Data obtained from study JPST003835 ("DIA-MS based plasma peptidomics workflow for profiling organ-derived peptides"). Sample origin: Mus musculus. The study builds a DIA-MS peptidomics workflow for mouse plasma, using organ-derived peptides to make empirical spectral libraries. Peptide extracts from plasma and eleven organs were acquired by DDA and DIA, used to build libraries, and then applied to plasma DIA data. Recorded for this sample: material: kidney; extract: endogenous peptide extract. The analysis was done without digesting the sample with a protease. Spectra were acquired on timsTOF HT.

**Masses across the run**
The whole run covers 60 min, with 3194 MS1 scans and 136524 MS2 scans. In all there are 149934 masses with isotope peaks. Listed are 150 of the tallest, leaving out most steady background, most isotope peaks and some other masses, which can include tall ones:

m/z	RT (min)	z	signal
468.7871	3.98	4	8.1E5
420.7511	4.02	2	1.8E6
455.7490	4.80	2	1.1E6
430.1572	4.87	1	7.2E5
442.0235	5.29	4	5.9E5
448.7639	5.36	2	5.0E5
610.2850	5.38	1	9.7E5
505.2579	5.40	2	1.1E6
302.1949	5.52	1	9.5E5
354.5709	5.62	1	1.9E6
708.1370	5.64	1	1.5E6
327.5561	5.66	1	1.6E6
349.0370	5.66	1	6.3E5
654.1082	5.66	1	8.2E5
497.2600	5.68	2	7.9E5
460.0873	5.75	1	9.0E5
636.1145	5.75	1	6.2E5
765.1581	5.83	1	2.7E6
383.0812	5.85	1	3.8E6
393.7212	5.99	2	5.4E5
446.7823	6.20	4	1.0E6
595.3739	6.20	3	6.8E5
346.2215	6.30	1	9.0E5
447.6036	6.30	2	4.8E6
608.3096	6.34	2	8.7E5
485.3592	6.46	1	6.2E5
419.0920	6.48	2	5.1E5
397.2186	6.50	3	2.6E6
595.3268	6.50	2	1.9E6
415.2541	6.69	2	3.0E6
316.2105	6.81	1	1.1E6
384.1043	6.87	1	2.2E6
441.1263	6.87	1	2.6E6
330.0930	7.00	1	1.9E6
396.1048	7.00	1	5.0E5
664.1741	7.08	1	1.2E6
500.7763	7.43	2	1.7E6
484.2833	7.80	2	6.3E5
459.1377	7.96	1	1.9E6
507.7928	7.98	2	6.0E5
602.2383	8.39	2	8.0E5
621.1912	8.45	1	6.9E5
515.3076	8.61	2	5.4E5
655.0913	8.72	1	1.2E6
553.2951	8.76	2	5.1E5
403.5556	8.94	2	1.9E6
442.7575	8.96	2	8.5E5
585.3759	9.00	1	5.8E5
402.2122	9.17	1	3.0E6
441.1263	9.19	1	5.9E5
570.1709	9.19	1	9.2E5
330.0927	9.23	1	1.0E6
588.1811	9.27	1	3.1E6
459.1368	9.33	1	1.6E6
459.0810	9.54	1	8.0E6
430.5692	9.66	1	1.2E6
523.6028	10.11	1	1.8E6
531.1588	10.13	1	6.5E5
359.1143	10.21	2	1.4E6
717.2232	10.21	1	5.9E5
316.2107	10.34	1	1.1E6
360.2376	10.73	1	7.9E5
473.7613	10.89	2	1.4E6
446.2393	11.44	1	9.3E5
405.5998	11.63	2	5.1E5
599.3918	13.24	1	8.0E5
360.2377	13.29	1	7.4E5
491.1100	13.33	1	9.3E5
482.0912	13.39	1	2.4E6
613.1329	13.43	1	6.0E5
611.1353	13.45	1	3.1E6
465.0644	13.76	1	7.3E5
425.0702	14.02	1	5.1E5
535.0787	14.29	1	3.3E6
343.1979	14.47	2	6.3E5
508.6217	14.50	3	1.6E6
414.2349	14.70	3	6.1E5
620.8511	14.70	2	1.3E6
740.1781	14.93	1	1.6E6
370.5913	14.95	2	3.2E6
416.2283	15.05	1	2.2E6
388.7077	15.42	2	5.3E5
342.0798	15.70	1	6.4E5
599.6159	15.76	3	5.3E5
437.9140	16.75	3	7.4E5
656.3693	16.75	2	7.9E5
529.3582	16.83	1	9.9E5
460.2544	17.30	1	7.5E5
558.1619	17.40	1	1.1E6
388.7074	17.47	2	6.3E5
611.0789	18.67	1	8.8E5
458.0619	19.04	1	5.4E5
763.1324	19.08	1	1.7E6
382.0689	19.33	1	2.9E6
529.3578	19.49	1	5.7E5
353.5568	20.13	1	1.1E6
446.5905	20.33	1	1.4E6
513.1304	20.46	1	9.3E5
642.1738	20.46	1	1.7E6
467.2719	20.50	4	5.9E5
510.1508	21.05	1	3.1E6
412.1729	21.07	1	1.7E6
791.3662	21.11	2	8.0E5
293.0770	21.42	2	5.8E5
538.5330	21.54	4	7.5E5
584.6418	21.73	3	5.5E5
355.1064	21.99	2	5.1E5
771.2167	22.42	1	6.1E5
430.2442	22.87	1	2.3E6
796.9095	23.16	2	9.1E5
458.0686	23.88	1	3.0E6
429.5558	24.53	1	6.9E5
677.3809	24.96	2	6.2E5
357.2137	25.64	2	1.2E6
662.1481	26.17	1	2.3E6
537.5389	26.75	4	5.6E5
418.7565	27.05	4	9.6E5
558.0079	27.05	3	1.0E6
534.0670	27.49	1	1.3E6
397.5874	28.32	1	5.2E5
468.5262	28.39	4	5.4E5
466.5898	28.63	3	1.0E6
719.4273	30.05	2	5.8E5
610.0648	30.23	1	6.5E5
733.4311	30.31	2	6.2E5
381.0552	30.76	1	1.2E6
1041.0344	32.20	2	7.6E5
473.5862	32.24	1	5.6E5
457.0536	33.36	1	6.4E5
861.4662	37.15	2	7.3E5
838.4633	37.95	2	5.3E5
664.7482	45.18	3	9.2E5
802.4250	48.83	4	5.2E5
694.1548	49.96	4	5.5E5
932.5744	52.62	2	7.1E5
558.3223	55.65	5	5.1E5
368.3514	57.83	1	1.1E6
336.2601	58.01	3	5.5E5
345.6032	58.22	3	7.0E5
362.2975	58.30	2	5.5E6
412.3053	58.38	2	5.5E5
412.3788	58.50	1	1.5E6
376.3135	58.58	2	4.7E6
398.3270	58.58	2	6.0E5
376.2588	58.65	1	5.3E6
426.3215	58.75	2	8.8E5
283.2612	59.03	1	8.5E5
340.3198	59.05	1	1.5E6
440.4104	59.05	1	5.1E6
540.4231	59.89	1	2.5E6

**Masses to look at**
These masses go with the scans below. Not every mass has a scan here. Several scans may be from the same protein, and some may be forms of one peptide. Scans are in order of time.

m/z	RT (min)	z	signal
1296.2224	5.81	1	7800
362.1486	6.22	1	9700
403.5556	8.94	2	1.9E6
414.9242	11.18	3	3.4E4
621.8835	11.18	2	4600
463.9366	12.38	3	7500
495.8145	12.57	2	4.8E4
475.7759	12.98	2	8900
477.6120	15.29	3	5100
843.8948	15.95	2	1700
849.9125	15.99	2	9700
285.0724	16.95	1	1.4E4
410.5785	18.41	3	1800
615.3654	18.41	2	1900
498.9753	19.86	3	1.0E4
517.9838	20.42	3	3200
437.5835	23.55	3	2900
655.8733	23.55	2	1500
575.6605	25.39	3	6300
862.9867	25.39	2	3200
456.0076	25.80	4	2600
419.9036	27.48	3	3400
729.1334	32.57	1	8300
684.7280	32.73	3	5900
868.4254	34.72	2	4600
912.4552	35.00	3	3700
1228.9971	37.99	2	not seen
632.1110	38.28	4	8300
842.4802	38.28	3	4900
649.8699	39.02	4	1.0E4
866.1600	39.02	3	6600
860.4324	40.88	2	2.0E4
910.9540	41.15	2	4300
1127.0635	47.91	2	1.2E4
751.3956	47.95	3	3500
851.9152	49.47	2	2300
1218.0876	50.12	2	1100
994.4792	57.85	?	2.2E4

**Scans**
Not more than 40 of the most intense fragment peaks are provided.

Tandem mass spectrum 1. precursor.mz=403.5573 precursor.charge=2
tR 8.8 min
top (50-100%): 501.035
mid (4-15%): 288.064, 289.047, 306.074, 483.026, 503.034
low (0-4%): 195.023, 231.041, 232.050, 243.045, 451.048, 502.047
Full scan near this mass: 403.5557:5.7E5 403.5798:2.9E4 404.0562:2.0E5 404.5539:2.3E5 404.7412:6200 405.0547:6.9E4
Potential peptides: unassigned

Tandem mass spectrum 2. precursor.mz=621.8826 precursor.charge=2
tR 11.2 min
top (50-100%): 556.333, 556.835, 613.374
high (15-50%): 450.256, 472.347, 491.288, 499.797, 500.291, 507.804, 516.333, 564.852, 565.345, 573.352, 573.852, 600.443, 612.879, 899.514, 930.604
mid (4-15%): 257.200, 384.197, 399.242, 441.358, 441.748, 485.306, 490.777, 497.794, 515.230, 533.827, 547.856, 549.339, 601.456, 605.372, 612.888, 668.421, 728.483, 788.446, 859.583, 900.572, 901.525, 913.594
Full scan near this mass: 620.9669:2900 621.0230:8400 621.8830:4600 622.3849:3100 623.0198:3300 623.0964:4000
Potential peptides:
- PNTAMKKKVLL - 0.99
Protein: Ras-related GTP-binding protein A (Rraga, Q80X95)
Explained peaks: 441.75: b_8-NH3++ | 450.26: b_8++ | 472.35: y_4 | 491.29: b_9-NH3++ | 499.80: b_9++ | 515.23: b_5 | 516.33: y_9++ | 556.33: b_10++ | 556.84: b_10++ 13C | 564.85: y_10-NH3++ | 573.35: y_10++ | 600.44: y_5 | 612.88: precursor-H2O++ | 613.37: precursor-NH3++ | 859.58: y_7 | 899.51: b_8 | 913.59: y_8-NH3 | 930.60: y_8

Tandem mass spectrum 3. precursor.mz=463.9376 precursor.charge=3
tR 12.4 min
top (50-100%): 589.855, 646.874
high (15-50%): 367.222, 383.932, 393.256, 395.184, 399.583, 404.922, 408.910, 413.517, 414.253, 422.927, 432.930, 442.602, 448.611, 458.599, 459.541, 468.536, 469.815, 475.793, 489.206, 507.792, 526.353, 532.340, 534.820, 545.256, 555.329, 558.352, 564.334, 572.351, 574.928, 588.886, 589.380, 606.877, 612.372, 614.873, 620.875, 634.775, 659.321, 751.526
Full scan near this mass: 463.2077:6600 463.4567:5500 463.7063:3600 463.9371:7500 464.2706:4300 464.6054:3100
Potential peptides:
- PNTAM(ox)KKKVLLM - 0.99
Protein: Ras-related GTP-binding protein A (Rraga, Q80X95)
Explained peaks: 442.60: precursor-CH4SO+++ | 507.79: b_9++ | 555.33: b_10-H2O++ | 564.33: b_10++ | 589.86: y_10++ | 614.87: y_11-CH4SO++ | 620.88: b_11++ | 646.87: y_11++ | 659.32: b_6

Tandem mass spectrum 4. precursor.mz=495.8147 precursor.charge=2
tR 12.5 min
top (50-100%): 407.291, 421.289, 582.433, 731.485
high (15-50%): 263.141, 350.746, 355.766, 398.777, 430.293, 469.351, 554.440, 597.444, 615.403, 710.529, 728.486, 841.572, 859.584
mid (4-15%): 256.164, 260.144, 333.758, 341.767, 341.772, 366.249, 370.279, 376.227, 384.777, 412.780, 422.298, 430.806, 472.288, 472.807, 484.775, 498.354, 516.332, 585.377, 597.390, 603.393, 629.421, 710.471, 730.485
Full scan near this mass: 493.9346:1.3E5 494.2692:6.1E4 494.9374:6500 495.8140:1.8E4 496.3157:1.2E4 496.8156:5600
Potential peptides:
- MKKKVLLM - 0.99
Protein: Ras-related GTP-binding protein A (Rraga, Q80X95) (or a close relative)
Explained peaks: 260.14: b_2 | 263.14: y_2 | 366.25: y_6++ | 376.23: y_3 | 412.78: b_7-NH3++ | 421.29: b_7++ | 430.29: y_7++ | 469.35: int KKVL | 516.33: b_4 | 597.39: b_5-H2O | 603.39: y_5 | 615.40: b_5 | 710.47: b_6-H2O | 728.49: b_6 | 731.49: y_6 | 841.57: b_7 | 859.58: y_7

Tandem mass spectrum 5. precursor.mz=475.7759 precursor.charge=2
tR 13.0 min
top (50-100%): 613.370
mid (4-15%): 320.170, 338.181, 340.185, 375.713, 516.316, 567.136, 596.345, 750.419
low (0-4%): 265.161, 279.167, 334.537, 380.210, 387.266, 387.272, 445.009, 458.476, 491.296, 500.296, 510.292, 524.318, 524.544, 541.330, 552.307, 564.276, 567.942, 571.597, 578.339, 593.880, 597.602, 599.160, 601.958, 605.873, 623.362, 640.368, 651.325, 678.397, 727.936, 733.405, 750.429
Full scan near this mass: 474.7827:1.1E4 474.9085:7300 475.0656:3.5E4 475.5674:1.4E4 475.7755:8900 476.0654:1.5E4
Potential peptides:
- SLHPELVR - 0.99
Protein: Aldo-keto reductase family 1 member C21 (Akr1c21, Q91WR5)
Explained peaks: 320.17: b_3-H2O | 338.18: b_3 | 340.19: int PEL | 375.71: y_6++ | 387.27: y_3 | 516.32: y_4 | 564.28: b_5 | 596.35: y_5-NH3 | 613.37: y_5 | 733.41: y_6-NH3 | 750.43: y_6

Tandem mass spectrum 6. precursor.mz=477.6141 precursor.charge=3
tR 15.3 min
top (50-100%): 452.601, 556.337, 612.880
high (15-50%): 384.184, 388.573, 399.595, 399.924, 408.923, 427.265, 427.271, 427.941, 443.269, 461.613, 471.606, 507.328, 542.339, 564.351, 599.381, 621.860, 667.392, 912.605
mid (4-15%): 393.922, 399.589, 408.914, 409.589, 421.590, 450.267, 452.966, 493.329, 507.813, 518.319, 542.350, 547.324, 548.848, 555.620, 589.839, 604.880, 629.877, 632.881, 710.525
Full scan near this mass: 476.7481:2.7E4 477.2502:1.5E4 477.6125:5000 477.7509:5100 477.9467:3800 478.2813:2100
Against scan 2, the neutral mass is about 188.07 Da heavier. Recurring here: that scan's b_8++ and b_10++. Shifted by that mass, divided by the ion's charge: that scan's y_10++ to 667.39 (y_12++ here).
Potential peptides:
- PNTAMKKKVLLMG - 0.90
Protein: Ras-related GTP-binding protein A (Rraga, Q80X95)
Explained peaks: 384.18: b_4 | 450.27: b_8++ | 471.61: precursor-H2O+++ | 547.32: b_10-H2O++ | 556.34: b_10++ | 612.88: b_11++ | 667.39: y_12++

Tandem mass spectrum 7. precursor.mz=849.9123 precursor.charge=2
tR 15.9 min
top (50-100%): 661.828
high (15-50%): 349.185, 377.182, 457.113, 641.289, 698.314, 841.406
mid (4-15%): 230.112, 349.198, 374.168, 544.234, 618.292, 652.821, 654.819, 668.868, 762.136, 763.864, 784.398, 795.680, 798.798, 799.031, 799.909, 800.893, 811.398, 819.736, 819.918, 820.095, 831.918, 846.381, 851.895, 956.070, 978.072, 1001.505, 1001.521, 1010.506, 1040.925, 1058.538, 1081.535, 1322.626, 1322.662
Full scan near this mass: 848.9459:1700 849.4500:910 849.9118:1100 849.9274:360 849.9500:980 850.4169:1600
Potential peptides:
- VETEVMRGVGDHLEE-(amid) - 0.45
Protein: Rho GTPase-activating protein 30 (Arhgap30, Q640N3), if the peptide is right
Explained peaks: 641.29: y_5 | 698.31: y_6 | 841.41: precursor-NH3++ | 1001.51: b_9 | 1010.51: y_9 | 1058.54: b_10

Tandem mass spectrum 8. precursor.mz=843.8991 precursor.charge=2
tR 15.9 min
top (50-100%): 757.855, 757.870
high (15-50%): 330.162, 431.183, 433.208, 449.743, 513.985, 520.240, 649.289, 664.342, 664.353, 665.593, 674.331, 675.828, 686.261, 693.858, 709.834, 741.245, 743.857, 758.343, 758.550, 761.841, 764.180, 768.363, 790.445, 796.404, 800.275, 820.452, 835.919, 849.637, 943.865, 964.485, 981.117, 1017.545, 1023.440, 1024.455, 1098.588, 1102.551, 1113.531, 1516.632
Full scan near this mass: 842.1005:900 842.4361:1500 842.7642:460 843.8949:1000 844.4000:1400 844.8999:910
Potential peptides:
- GPARGPQPNYESPYPG - 0.90
Protein: SEC24 homolog C, COPII coat complex component (Sec24c, G3X972)
Explained peaks: 433.21: y_4 | 520.24: y_5 | 649.29: y_6 | 664.35: b_7 | 757.86: b_14++ | 758.34: y_14-NH3++ | 1023.44: y_9

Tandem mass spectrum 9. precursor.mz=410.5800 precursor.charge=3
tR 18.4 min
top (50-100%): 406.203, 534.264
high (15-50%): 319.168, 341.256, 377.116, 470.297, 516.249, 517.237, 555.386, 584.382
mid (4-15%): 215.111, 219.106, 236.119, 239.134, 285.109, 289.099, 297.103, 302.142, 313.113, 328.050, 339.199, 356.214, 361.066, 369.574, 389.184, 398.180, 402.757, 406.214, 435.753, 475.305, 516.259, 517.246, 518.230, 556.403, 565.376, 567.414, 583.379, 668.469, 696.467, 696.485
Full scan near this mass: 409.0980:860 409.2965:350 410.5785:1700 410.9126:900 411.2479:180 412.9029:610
Potential peptides:
- KVLELIQSSGR - 0.99
Protein: UMP-CMP kinase 2, mitochondrial (Cmpk2, Q3U5Q7)
Explained peaks: 215.11: y_2-NH3 | 302.14: y_3-NH3 | 319.17: y_3 | 341.26: b_3 | 389.18: y_4-NH3 | 406.20: y_4 | 470.30: b_4 | 516.25: y_5-H2O | 517.24: y_5-NH3 | 534.26: y_5 | 555.39: a_5 | 565.38: b_5-H2O | 583.38: b_5 | 668.47: a_6 | 696.47: b_6

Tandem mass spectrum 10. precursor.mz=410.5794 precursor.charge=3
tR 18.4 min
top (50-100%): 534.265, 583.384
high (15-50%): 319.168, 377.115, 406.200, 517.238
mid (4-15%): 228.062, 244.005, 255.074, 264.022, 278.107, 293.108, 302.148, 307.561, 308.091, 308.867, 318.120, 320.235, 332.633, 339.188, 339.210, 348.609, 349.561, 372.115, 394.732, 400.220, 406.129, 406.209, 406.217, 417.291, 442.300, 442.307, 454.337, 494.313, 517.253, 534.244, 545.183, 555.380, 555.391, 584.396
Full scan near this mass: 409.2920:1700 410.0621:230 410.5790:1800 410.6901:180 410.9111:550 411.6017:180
Same precursor as scan 9 and at about the same time. The peaks in common include scan 9's b_5, y_3, y_4 and y_5.
Potential peptides:
- KVLELIQSSGR - 0.90
Protein: UMP-CMP kinase 2, mitochondrial (Cmpk2, Q3U5Q7)
Explained peaks: 302.15: y_3-NH3 | 319.17: y_3 | 406.21: y_4 | 517.24: y_5-NH3 | 534.27: y_5 | 583.38: b_5

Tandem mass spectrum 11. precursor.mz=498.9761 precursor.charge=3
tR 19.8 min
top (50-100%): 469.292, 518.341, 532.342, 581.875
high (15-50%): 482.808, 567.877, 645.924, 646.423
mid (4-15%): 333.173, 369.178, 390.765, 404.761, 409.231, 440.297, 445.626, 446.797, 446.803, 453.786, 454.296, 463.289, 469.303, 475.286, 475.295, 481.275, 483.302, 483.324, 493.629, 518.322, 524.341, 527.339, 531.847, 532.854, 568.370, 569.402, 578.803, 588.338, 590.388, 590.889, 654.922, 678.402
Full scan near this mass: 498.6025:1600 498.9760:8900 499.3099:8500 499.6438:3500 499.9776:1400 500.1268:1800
Potential peptides:
- RTLRPALVGVVKDA - 0.99
Protein: GrpE protein homolog 1, mitochondrial (Grpel1, Q99LP6)
Explained peaks: 333.17: y_3 | 404.76: b_7++ | 454.30: b_8++ | 482.81: b_9++ | 527.34: b_4 | 532.34: b_10++ | 581.88: b_11++ | 588.34: y_6 | 645.92: b_12++ | 646.42: b_12++ 13C | 678.40: b_6-NH3

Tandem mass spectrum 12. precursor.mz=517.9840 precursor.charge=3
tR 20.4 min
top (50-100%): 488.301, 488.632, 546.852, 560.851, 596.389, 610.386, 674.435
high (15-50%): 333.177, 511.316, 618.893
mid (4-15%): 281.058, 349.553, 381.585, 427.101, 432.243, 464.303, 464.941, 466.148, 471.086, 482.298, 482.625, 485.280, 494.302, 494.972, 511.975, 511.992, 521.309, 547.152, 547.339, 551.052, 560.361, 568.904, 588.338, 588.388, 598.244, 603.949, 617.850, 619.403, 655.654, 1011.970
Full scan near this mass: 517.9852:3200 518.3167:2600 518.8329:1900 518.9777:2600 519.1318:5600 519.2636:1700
Compared with scan 11, this peptide measures about 57.02 Da heavier. Shared peaks include scan 11's y_3 and y_6. Shifted by that mass, divided by the ion's charge: scan 11's b_9++ to 511.32 (b_10++ here), b_10++ to 560.85 (b_11++ here), b_11++ to 610.39 (b_12++ here), b_12++ to 674.44 (b_13++ here).
Potential peptides:
- GRTLRPALVGVVKDA - 0.90
Protein: GrpE protein homolog 1, mitochondrial (Grpel1, Q99LP6)
Explained peaks: 333.18: y_3 | 432.24: y_4 | 511.32: b_10++ | 511.98: precursor-H2O+++ | 560.85: b_11++ | 588.34: y_6 | 610.39: b_12++ | 674.44: b_13++

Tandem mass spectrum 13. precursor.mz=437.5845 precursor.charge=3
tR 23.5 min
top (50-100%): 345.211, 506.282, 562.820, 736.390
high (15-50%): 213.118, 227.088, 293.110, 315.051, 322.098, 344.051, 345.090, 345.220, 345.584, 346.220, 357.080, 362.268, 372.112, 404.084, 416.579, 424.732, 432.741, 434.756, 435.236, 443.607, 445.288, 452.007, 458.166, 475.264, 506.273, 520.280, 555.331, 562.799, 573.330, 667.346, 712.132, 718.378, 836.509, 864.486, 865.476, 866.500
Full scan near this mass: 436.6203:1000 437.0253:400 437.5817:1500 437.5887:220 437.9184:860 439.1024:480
Potential peptides:
- SVIFKYEVPTK - 0.99
Protein: 4'-phosphopantetheine phosphatase (Pank4, Q80YV4)
Explained peaks: 345.21: y_3 | 432.74: y_7++ | 475.26: b_8-NH3++ | 506.28: y_8++ | 520.28: int KYEV | 562.82: y_9++ | 573.33: y_5 | 718.38: y_6-H2O | 736.39: y_6 | 864.49: y_7

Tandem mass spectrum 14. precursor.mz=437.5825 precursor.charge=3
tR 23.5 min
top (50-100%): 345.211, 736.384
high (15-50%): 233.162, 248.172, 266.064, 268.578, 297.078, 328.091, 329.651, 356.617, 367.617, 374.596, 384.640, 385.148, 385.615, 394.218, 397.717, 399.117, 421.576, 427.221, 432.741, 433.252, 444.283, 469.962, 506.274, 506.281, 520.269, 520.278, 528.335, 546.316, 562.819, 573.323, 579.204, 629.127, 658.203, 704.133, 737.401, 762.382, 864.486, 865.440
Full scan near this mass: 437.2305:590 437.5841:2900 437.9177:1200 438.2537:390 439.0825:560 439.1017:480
Same precursor as scan 13 and at about the same time. Shared peaks include that scan's y_3, y_5, y_6, y_7, y_7++, y_8++ and y_9++.
Potential peptides:
- SVIFKYEVPTK - 0.99
Protein: 4'-phosphopantetheine phosphatase (Pank4, Q80YV4)
Explained peaks: 345.21: y_3 | 427.22: int EVPT | 432.74: y_7++ | 444.28: y_4 | 506.28: y_8++ | 520.28: int KYEV | 562.82: y_9++ | 573.32: y_5 | 736.38: y_6 | 864.49: y_7

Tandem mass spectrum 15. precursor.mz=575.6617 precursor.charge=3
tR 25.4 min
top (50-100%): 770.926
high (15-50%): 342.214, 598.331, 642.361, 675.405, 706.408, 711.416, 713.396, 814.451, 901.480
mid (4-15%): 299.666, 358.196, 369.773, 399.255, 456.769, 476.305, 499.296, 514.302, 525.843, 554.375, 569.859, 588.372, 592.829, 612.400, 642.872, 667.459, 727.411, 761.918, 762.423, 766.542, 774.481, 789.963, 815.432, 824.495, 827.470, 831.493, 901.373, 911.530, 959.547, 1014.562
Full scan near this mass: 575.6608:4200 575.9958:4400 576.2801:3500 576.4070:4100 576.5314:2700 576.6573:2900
Potential peptides:
- ALEQRILSTAQRPLE - 0.99
Protein: Xylulose kinase (Xylb, Q3TNA1)
Explained peaks: 299.67: b_5++ | 358.20: y_3 | 514.30: y_4 | 598.33: b_5 | 642.36: y_5 | 706.41: y_12++ | 711.42: b_6 | 713.40: y_6 | 761.92: y_13-H2O++ | 762.42: y_13-NH3++ | 770.93: y_13++ | 814.45: y_7 | 824.50: b_7 | 827.47: y_14++ | 901.48: y_8 | 911.53: b_8 | 1014.56: y_9
Further peaks fit a co-eluting peptide: VKRVAIVGAGVSGLASIK, 3+, precursor 575.70. Ions: 554.38: b_5 | 588.37: y_6 | 667.46: b_6 | 675.41: y_7 | 831.49: y_9

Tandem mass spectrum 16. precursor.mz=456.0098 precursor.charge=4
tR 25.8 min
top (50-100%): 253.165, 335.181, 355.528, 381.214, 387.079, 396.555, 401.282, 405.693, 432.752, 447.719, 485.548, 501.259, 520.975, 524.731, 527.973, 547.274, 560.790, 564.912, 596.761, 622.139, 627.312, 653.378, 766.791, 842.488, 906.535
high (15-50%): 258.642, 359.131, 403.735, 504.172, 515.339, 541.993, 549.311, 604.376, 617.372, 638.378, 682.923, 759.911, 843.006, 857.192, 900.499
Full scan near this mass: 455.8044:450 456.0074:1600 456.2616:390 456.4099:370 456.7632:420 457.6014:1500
Potential peptides: no reliable match

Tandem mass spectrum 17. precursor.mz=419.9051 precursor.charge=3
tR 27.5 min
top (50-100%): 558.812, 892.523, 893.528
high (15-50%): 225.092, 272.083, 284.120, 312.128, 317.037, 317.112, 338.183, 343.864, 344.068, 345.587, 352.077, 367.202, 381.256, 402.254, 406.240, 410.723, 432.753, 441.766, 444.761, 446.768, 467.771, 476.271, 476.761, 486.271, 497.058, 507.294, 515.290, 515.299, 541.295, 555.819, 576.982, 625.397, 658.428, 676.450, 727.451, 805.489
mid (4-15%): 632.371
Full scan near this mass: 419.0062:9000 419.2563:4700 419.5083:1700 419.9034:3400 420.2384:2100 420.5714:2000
Potential peptides:
- (ac)-VSHSELRKLF - 0.99
Protein: Phosphoserine phosphatase (Psph, Q99LS3)
Explained peaks: 312.13: int SHS | 338.18: a_3 | 343.86: y_8+++ | 446.77: y_7++ | 515.30: y_8++ | 558.81: y_9++ | 676.45: y_5 | 805.49: y_6 | 892.52: y_7 | 893.53: y_7 13C

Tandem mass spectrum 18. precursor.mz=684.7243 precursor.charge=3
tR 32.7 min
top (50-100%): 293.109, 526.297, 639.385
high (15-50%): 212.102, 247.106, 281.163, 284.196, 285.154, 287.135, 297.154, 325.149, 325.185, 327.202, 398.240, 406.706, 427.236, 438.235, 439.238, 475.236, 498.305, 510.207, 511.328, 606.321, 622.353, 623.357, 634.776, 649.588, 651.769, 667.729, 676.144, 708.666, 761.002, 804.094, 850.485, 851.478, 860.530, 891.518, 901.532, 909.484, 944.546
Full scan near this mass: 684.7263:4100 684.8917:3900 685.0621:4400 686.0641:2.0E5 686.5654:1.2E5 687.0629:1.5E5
Potential peptides:
- PDVRKPASRKFFPITFF-(amid) - 0.70
Protein: Sodium/potassium/calcium exchanger 2 (Slc24a2, Q8BUN9), if the peptide is right
Explained peaks: 526.30: y_4 | 623.36: y_5 | 851.48: b_8 | 944.55: b_16++

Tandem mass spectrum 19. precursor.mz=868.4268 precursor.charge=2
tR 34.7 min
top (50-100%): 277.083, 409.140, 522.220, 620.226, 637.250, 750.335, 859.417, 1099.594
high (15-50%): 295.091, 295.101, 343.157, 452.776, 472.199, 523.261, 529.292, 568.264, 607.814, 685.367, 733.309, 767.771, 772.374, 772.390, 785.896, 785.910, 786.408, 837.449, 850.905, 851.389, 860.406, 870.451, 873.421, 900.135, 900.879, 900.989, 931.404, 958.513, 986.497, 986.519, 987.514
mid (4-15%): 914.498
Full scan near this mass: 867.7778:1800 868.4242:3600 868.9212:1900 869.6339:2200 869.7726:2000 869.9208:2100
Potential peptides:
- QRMLDQTLLDLNEM(ox) - 0.99
Protein: Tropomyosin 3, related sequence 7 (Tpm3-rs7, D3Z2H9)
Explained peaks: 277.08: y_2-H2O | 295.09: y_2 | 409.14: y_3 | 522.22: y_4 | 529.29: b_4 | 607.81: b_10++ | 620.23: y_5-NH3 | 637.25: y_5 | 733.31: y_6-NH3 | 750.34: y_6 | 772.37: b_6 | 785.90: b_13++ | 859.42: precursor-H2O++ | 873.42: b_7 | 958.51: a_8 | 986.52: b_8 | 1099.59: b_9

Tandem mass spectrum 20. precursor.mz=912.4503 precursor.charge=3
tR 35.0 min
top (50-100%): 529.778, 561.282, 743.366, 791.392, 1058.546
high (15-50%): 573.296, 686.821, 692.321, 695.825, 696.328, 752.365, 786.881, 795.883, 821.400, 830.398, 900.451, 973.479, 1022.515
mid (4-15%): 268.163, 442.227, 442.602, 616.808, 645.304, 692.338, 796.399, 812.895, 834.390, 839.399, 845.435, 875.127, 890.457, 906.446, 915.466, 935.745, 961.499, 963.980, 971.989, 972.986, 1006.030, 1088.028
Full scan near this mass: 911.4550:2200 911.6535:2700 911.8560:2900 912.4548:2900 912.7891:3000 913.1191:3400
Potential peptides:
- TITSQWKEEDATLSSPAVVMPTMGR - 0.90
Explained peaks: 268.16: int PAV | 529.78: y_10++ | 561.28: y_5 | 573.30: y_11++ | 616.81: y_12++ | 645.30: b_11++ | 686.82: b_12-H2O++ | 692.32: y_6 | 695.83: b_12++ | 696.33: b_12++ 13C | 743.37: b_13-H2O++ | 752.37: b_13++ | 786.88: b_14-H2O++ | 791.39: y_7 | 795.88: b_14++ | 830.40: b_15-H2O++ | 839.40: b_15++ | 890.46: y_8 | 906.45: precursor-H2O+++ | 961.50: y_9 | 963.98: b_18-H2O++ | 972.99: b_18++ | 973.48: b_18++ 13C | 1022.52: b_19++ | 1058.55: y_10 | 1088.03: b_20++

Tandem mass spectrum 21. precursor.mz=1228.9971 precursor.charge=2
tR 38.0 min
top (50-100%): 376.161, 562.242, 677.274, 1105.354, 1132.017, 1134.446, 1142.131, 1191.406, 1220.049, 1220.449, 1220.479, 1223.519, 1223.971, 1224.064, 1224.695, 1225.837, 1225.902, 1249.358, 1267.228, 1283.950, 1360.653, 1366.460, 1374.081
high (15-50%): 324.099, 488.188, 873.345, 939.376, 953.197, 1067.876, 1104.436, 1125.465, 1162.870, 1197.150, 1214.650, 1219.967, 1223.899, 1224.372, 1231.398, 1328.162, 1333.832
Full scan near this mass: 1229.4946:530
Potential peptides:
- GFYNSDGYGGNYNSQGVDWWGN - 0.60
Protein: ATP-dependent RNA helicase DDX3X (Ddx3x, Q62167), if the peptide is right
Explained peaks: 376.16: y_3 | 562.24: y_4 | 677.27: y_5 | 1219.97: precursor-H2O++ | 1220.48: precursor-NH3++

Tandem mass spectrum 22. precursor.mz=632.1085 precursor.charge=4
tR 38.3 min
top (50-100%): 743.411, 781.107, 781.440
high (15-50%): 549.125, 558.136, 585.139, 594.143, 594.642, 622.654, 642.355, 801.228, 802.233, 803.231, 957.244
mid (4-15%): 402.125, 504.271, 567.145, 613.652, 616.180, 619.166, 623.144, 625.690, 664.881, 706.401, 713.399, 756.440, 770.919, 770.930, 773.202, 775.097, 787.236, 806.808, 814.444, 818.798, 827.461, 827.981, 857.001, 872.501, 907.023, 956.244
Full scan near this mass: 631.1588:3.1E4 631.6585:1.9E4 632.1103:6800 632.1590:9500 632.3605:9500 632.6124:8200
Relative to scan 15, the neutral mass is about 800.44 Da heavier. Recurring here: scan 15's y_5, y_6, y_7, y_12++, y_13++ and y_14++.
Potential peptides:
- ALLPRYSALEQRILSTAQRPLE - 0.90
Protein: Xylulose kinase (Xylb, Q3TNA1)
Explained peaks: 642.36: y_5 | 706.40: y_12++ | 713.40: y_6 | 743.41: y_19+++ | 756.44: b_13++ | 770.93: y_13++ | 781.11: y_20+++ | 781.44: y_20+++ 13C | 814.44: y_7 | 818.80: y_21+++ | 827.46: y_14++ | 872.50: b_8 | 907.02: b_16++

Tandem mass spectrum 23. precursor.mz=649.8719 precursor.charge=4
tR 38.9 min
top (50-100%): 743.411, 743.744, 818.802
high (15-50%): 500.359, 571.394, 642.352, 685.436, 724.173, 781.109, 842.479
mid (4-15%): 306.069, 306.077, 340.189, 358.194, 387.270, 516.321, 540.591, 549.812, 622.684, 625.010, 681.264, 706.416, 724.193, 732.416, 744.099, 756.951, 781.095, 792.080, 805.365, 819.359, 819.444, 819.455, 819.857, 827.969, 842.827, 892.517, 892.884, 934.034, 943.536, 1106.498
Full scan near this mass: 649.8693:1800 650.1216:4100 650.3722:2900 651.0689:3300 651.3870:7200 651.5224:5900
Against scan 22, the neutral mass is about 71.05 Da heavier. Shared peaks include scan 22's y_5, y_12++, y_19+++, y_20+++ and y_21+++. Moved by the same mass: that scan's b_8 to 943.54 (b_9 here).
Potential peptides:
- AALLPRYSALEQRILSTAQRPLE - 0.90
Protein: Xylulose kinase (Xylb, Q3TNA1)
Explained peaks: 340.19: y_3-H2O | 358.19: y_3 | 642.35: y_5 | 706.42: y_12++ | 743.41: y_19+++ | 743.74: y_19+++ 13C | 781.11: y_20+++ | 818.80: y_21+++ | 842.48: y_22+++ | 934.03: b_17-NH3++ | 943.54: b_9

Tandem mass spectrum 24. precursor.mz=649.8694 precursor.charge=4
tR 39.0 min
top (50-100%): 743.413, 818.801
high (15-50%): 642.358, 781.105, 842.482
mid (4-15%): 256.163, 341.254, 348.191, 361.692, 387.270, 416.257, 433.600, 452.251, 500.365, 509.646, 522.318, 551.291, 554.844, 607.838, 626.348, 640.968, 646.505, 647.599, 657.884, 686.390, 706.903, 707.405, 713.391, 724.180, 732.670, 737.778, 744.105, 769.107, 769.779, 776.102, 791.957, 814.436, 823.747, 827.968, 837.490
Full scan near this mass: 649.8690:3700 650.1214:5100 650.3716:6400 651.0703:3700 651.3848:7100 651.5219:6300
Same precursor as scan 23 and at about the same time. Recurring here: that scan's y_5, y_19+++, y_20+++, y_21+++ and y_22+++.
Potential peptides:
- AALLPRYSALEQRILSTAQRPLE - 0.90
Protein: Xylulose kinase (Xylb, Q3TNA1)
Explained peaks: 256.16: b_3 | 348.19: y_6-H2O++ | 642.36: y_5 | 713.39: y_6 | 743.41: y_19+++ | 781.11: y_20+++ | 791.96: b_14++ | 814.44: y_7 | 818.80: y_21+++ | 842.48: y_22+++

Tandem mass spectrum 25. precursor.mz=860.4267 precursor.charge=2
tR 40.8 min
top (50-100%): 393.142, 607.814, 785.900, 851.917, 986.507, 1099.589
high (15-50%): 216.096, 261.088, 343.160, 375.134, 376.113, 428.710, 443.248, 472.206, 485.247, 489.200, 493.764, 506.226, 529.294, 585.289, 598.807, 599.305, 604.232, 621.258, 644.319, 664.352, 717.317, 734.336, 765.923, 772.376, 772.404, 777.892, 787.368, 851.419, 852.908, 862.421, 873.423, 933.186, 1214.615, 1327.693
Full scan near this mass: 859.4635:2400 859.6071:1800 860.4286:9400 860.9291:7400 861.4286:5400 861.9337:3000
Relative to scan 19, this peptide measures about 16.00 Da lighter. Shared peaks include that scan's b_4, b_6, b_7, b_8, b_9, b_10++ and b_13++. Shifted by that mass: scan 19's y_3 to 393.14, y_4 to 506.23, y_5 to 621.26, y_6 to 734.34.
Potential peptides:
- QRMLDQTLLDLNEM - 0.99
Protein: Tropomyosin 3, related sequence 7 (Tpm3-rs7, D3Z2H9)
Explained peaks: 261.09: y_2-H2O | 343.16: int DLN | 375.13: y_3-H2O | 376.11: y_3-NH3 | 393.14: y_3 | 443.25: int TLLD | 472.21: int DLNE | 485.25: b_8-NH3++ | 489.20: y_4-NH3 | 493.76: b_8++ | 506.23: y_4 | 529.29: b_4 | 598.81: b_10-H2O++ | 599.31: b_10-NH3++ | 604.23: y_5-NH3 | 607.81: b_10++ | 621.26: y_5 | 644.32: b_5 | 664.35: b_11++ | 717.32: y_6-NH3 | 734.34: y_6 | 772.38: b_6 | 785.90: b_13++ | 851.42: precursor-H2O++ | 851.92: precursor-NH3++ | 873.42: b_7 | 986.51: b_8 | 1099.59: b_9 | 1214.62: b_10 | 1327.69: b_11

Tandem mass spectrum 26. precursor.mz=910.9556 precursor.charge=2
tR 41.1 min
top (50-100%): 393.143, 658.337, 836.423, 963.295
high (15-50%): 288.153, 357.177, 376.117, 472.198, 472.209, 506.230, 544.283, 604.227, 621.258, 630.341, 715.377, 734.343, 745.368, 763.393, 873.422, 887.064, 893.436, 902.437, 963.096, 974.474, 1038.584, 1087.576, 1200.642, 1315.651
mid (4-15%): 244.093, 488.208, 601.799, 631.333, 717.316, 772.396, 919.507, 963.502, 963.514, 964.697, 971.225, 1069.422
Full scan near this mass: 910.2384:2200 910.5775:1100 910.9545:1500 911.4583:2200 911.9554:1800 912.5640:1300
Compared with scan 25, the neutral mass is about 101.06 Da heavier. The peaks in common include scan 25's y_3, y_4, y_5 and y_6. Shifted by that mass, divided by the ion's charge: scan 25's b_4 to 630.34 (b_5 here), b_5 to 745.37 (b_6 here), b_6 to 873.42 (b_7 here), b_7 to 974.47 (b_8 here), b_8++ to 544.28 (b_9++ here).
Potential peptides:
- TQRMLDQTLLDLNEM - 0.90
Protein: Tropomyosin 3, related sequence 7 (Tpm3-rs7, D3Z2H9)
Explained peaks: 244.09: int DQ | 357.18: int LDQ | 376.12: y_3-NH3 | 393.14: y_3 | 506.23: y_4 | 544.28: b_9++ | 604.23: y_5-NH3 | 621.26: y_5 | 630.34: b_5 | 658.34: b_11++ | 717.32: y_6-NH3 | 734.34: y_6 | 745.37: b_6 | 763.39: b_13-NH3++ | 836.42: b_14++ | 873.42: b_7 | 902.44: precursor-NH3++ | 974.47: b_8 | 1200.64: b_10

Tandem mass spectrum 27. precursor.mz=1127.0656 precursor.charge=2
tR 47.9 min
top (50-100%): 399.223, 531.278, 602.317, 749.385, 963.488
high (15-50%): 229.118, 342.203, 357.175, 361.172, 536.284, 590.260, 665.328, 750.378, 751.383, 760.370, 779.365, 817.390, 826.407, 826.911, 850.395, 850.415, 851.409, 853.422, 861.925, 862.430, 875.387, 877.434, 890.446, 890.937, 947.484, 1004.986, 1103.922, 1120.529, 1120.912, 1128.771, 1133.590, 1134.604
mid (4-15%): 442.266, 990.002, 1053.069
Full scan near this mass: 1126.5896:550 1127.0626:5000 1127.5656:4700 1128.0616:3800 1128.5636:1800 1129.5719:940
Potential peptides:
- (ac)-SHVAVENALGLDQQFAGLDLN - 0.99
Protein: ATP-dependent RNA helicase DDX3X (Ddx3x, Q62167)
Explained peaks: 229.12: y_2-NH3 | 342.20: int LDL | 357.18: int LDQ | 361.17: y_3 | 399.22: int VAVE | 531.28: y_5 | 536.28: b_5 | 602.32: y_6 | 665.33: b_6 | 749.39: y_7 | 779.37: b_7 | 826.41: b_15++ | 826.91: b_15++ 13C | 850.40: b_8 | 853.42: b_16-NH3++ | 861.93: b_16++ | 877.43: y_8 | 890.45: b_17++ | 963.49: b_9 | 1120.53: y_10 | 1133.59: b_11

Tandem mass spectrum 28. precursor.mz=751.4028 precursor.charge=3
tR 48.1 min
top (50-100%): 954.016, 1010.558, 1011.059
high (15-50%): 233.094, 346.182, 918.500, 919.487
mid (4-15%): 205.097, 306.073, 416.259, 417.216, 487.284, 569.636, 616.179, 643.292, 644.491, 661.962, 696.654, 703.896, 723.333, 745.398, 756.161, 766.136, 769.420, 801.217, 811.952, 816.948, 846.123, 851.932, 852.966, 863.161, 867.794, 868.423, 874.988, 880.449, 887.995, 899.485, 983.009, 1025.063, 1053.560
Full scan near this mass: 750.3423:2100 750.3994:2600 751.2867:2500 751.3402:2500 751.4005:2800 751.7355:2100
Potential peptides:
- TMIASDTSGDYRKLLLAIVGQ - 0.90
Protein: Annexin A7 (Anxa7, Q07076)
Explained peaks: 205.10: a_2 | 233.09: b_2 | 346.18: b_3 | 416.26: y_4 | 417.22: b_4 | 487.28: y_5 | 745.40: precursor-H2O+++ | 874.99: y_16++ | 918.50: y_17++ | 954.02: y_18++ | 1010.56: y_19++ | 1011.06: y_19++ 13C | 1025.06: b_19++ | 1053.56: b_20++

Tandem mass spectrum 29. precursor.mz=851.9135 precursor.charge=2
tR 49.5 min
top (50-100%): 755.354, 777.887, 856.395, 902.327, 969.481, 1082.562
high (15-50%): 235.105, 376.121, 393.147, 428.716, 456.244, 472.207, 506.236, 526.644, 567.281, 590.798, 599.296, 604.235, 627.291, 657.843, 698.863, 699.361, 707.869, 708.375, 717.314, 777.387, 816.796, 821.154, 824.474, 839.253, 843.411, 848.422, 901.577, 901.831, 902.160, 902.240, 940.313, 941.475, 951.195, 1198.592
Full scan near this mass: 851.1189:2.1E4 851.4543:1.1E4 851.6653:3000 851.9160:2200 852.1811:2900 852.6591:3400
Compared with scan 25, the neutral mass is about 17.03 Da lighter. Recurring here: scan 25's y_3 and y_4. Shifted by that mass: scan 25's b_5 to 627.29, b_6 to 755.35, b_7 to 856.40, b_8 to 969.48, b_9 to 1082.56.
Potential peptides:
- (pyro)-QRMLDQTLLDLNEM - 0.99
Protein: Tropomyosin 3, related sequence 7 (Tpm3-rs7, D3Z2H9)
Explained peaks: 376.12: y_3-NH3 | 393.15: y_3 | 456.24: int LDLN | 506.24: y_4 | 590.80: b_10-NH3++ | 599.30: b_10++ | 604.24: y_5-NH3 | 627.29: b_5 | 717.31: y_6-NH3 | 755.35: b_6 | 777.39: b_13++ | 777.89: b_13++ 13C | 843.41: precursor-NH3++ | 856.40: b_7 | 969.48: b_8 | 1082.56: b_9

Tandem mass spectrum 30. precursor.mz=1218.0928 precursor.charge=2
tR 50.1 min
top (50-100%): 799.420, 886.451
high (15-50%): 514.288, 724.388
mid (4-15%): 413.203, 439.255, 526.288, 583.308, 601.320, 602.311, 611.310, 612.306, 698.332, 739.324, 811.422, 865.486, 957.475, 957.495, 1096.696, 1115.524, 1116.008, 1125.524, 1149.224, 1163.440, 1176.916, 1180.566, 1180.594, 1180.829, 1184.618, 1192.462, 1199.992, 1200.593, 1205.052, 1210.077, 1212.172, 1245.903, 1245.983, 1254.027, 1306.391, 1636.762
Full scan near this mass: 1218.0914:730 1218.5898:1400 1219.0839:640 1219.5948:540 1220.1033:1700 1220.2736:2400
Potential peptides:
- (ac)-ANDPLEGFHEVNLASPTSPDLLG - 0.90
Protein: Rab-3A-interacting protein (Rab3ip, Q68EF0)
Explained peaks: 413.20: int SPDL | 439.26: int PDLL | 514.29: y_5 | 583.31: y_6-H2O | 601.32: y_6 | 739.32: b_7 | 799.42: y_8 | 886.45: y_9 | 957.50: y_10 | 1115.52: b_21-NH3++ | 1180.57: b_22++ | 1184.62: y_12 | 1636.76: b_15

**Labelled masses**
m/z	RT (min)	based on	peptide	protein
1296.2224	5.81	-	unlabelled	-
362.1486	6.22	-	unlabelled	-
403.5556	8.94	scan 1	unlabelled	-
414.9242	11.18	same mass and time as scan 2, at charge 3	PNTAMKKKVLL	Rraga
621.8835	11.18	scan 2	PNTAMKKKVLL	Rraga
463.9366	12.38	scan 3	PNTAM(ox)KKKVLLM	Rraga
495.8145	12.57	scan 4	MKKKVLLM	Rraga (or a close relative)
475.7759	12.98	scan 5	SLHPELVR	Akr1c21
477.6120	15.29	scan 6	PNTAMKKKVLLMG	Rraga
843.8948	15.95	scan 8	GPARGPQPNYESPYPG	Sec24c
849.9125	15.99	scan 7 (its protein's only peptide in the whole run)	VETEVMRGVGDHLEE-(amid) (only a guess)	Arhgap30, if the peptide is right (rests on one peptide)
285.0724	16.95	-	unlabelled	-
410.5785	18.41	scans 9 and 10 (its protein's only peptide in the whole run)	KVLELIQSSGR	Cmpk2 (rests on one peptide)
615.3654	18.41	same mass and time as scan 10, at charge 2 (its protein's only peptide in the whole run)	KVLELIQSSGR	Cmpk2 (rests on one peptide)
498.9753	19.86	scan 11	RTLRPALVGVVKDA	Grpel1
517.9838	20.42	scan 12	GRTLRPALVGVVKDA	Grpel1
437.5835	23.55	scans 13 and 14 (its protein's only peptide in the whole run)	SVIFKYEVPTK	Pank4 (rests on one peptide)
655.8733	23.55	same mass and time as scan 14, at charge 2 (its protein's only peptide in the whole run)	SVIFKYEVPTK	Pank4 (rests on one peptide)
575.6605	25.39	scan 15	ALEQRILSTAQRPLE	Xylb
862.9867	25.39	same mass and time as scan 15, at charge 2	ALEQRILSTAQRPLE	Xylb
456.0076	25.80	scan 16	unlabelled	-
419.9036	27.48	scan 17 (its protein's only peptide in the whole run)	(ac)-VSHSELRKLF	Psph (rests on one peptide)
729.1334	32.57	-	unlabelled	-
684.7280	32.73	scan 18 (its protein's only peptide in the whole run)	PDVRKPASRKFFPITFF-(amid) (uncertain)	Slc24a2, if the peptide is right (rests on one peptide)
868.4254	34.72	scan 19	QRMLDQTLLDLNEM(ox)	Tpm3-rs7
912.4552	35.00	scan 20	TITSQWKEEDATLSSPAVVMPTMGR	-
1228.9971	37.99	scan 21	GFYNSDGYGGNYNSQGVDWWGN (uncertain)	Ddx3x, if the peptide is right
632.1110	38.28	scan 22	ALLPRYSALEQRILSTAQRPLE	Xylb
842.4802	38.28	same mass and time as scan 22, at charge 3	ALLPRYSALEQRILSTAQRPLE	Xylb
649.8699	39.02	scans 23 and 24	AALLPRYSALEQRILSTAQRPLE	Xylb
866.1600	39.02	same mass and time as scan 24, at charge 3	AALLPRYSALEQRILSTAQRPLE	Xylb
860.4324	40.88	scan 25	QRMLDQTLLDLNEM	Tpm3-rs7
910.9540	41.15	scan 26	TQRMLDQTLLDLNEM	Tpm3-rs7
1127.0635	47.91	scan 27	(ac)-SHVAVENALGLDQQFAGLDLN	Ddx3x
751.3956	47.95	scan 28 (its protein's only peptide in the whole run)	TMIASDTSGDYRKLLLAIVGQ	Anxa7 (rests on one peptide)
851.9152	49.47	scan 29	(pyro)-QRMLDQTLLDLNEM	Tpm3-rs7
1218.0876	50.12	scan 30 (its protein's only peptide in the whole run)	(ac)-ANDPLEGFHEVNLASPTSPDLLG	Rab3ip (rests on one peptide)
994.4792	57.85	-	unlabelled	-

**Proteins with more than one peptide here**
- Scans 2, 3, 4 and 6: 4 peptides of Ras-related GTP-binding protein A (Rraga, Q80X95). These scans cover residues 2-14 of its 313 residues. 1 of the peptides could also come from a close relative.
- Scans 11 and 12: 2 peptides of GrpE protein homolog 1, mitochondrial (Grpel1, Q99LP6). These scans cover residues 203-217 of its 217 residues.
- Scans 15, 22, 23 and 24: 3 peptides of Xylulose kinase (Xylb, Q3TNA1). These scans cover residues 529-551 of its 551 residues.
- Scans 19, 25, 26 and 29: 2 peptides of Tropomyosin 3, related sequence 7 (Tpm3-rs7, D3Z2H9). These scans cover residues 234-248 of its 248 residues.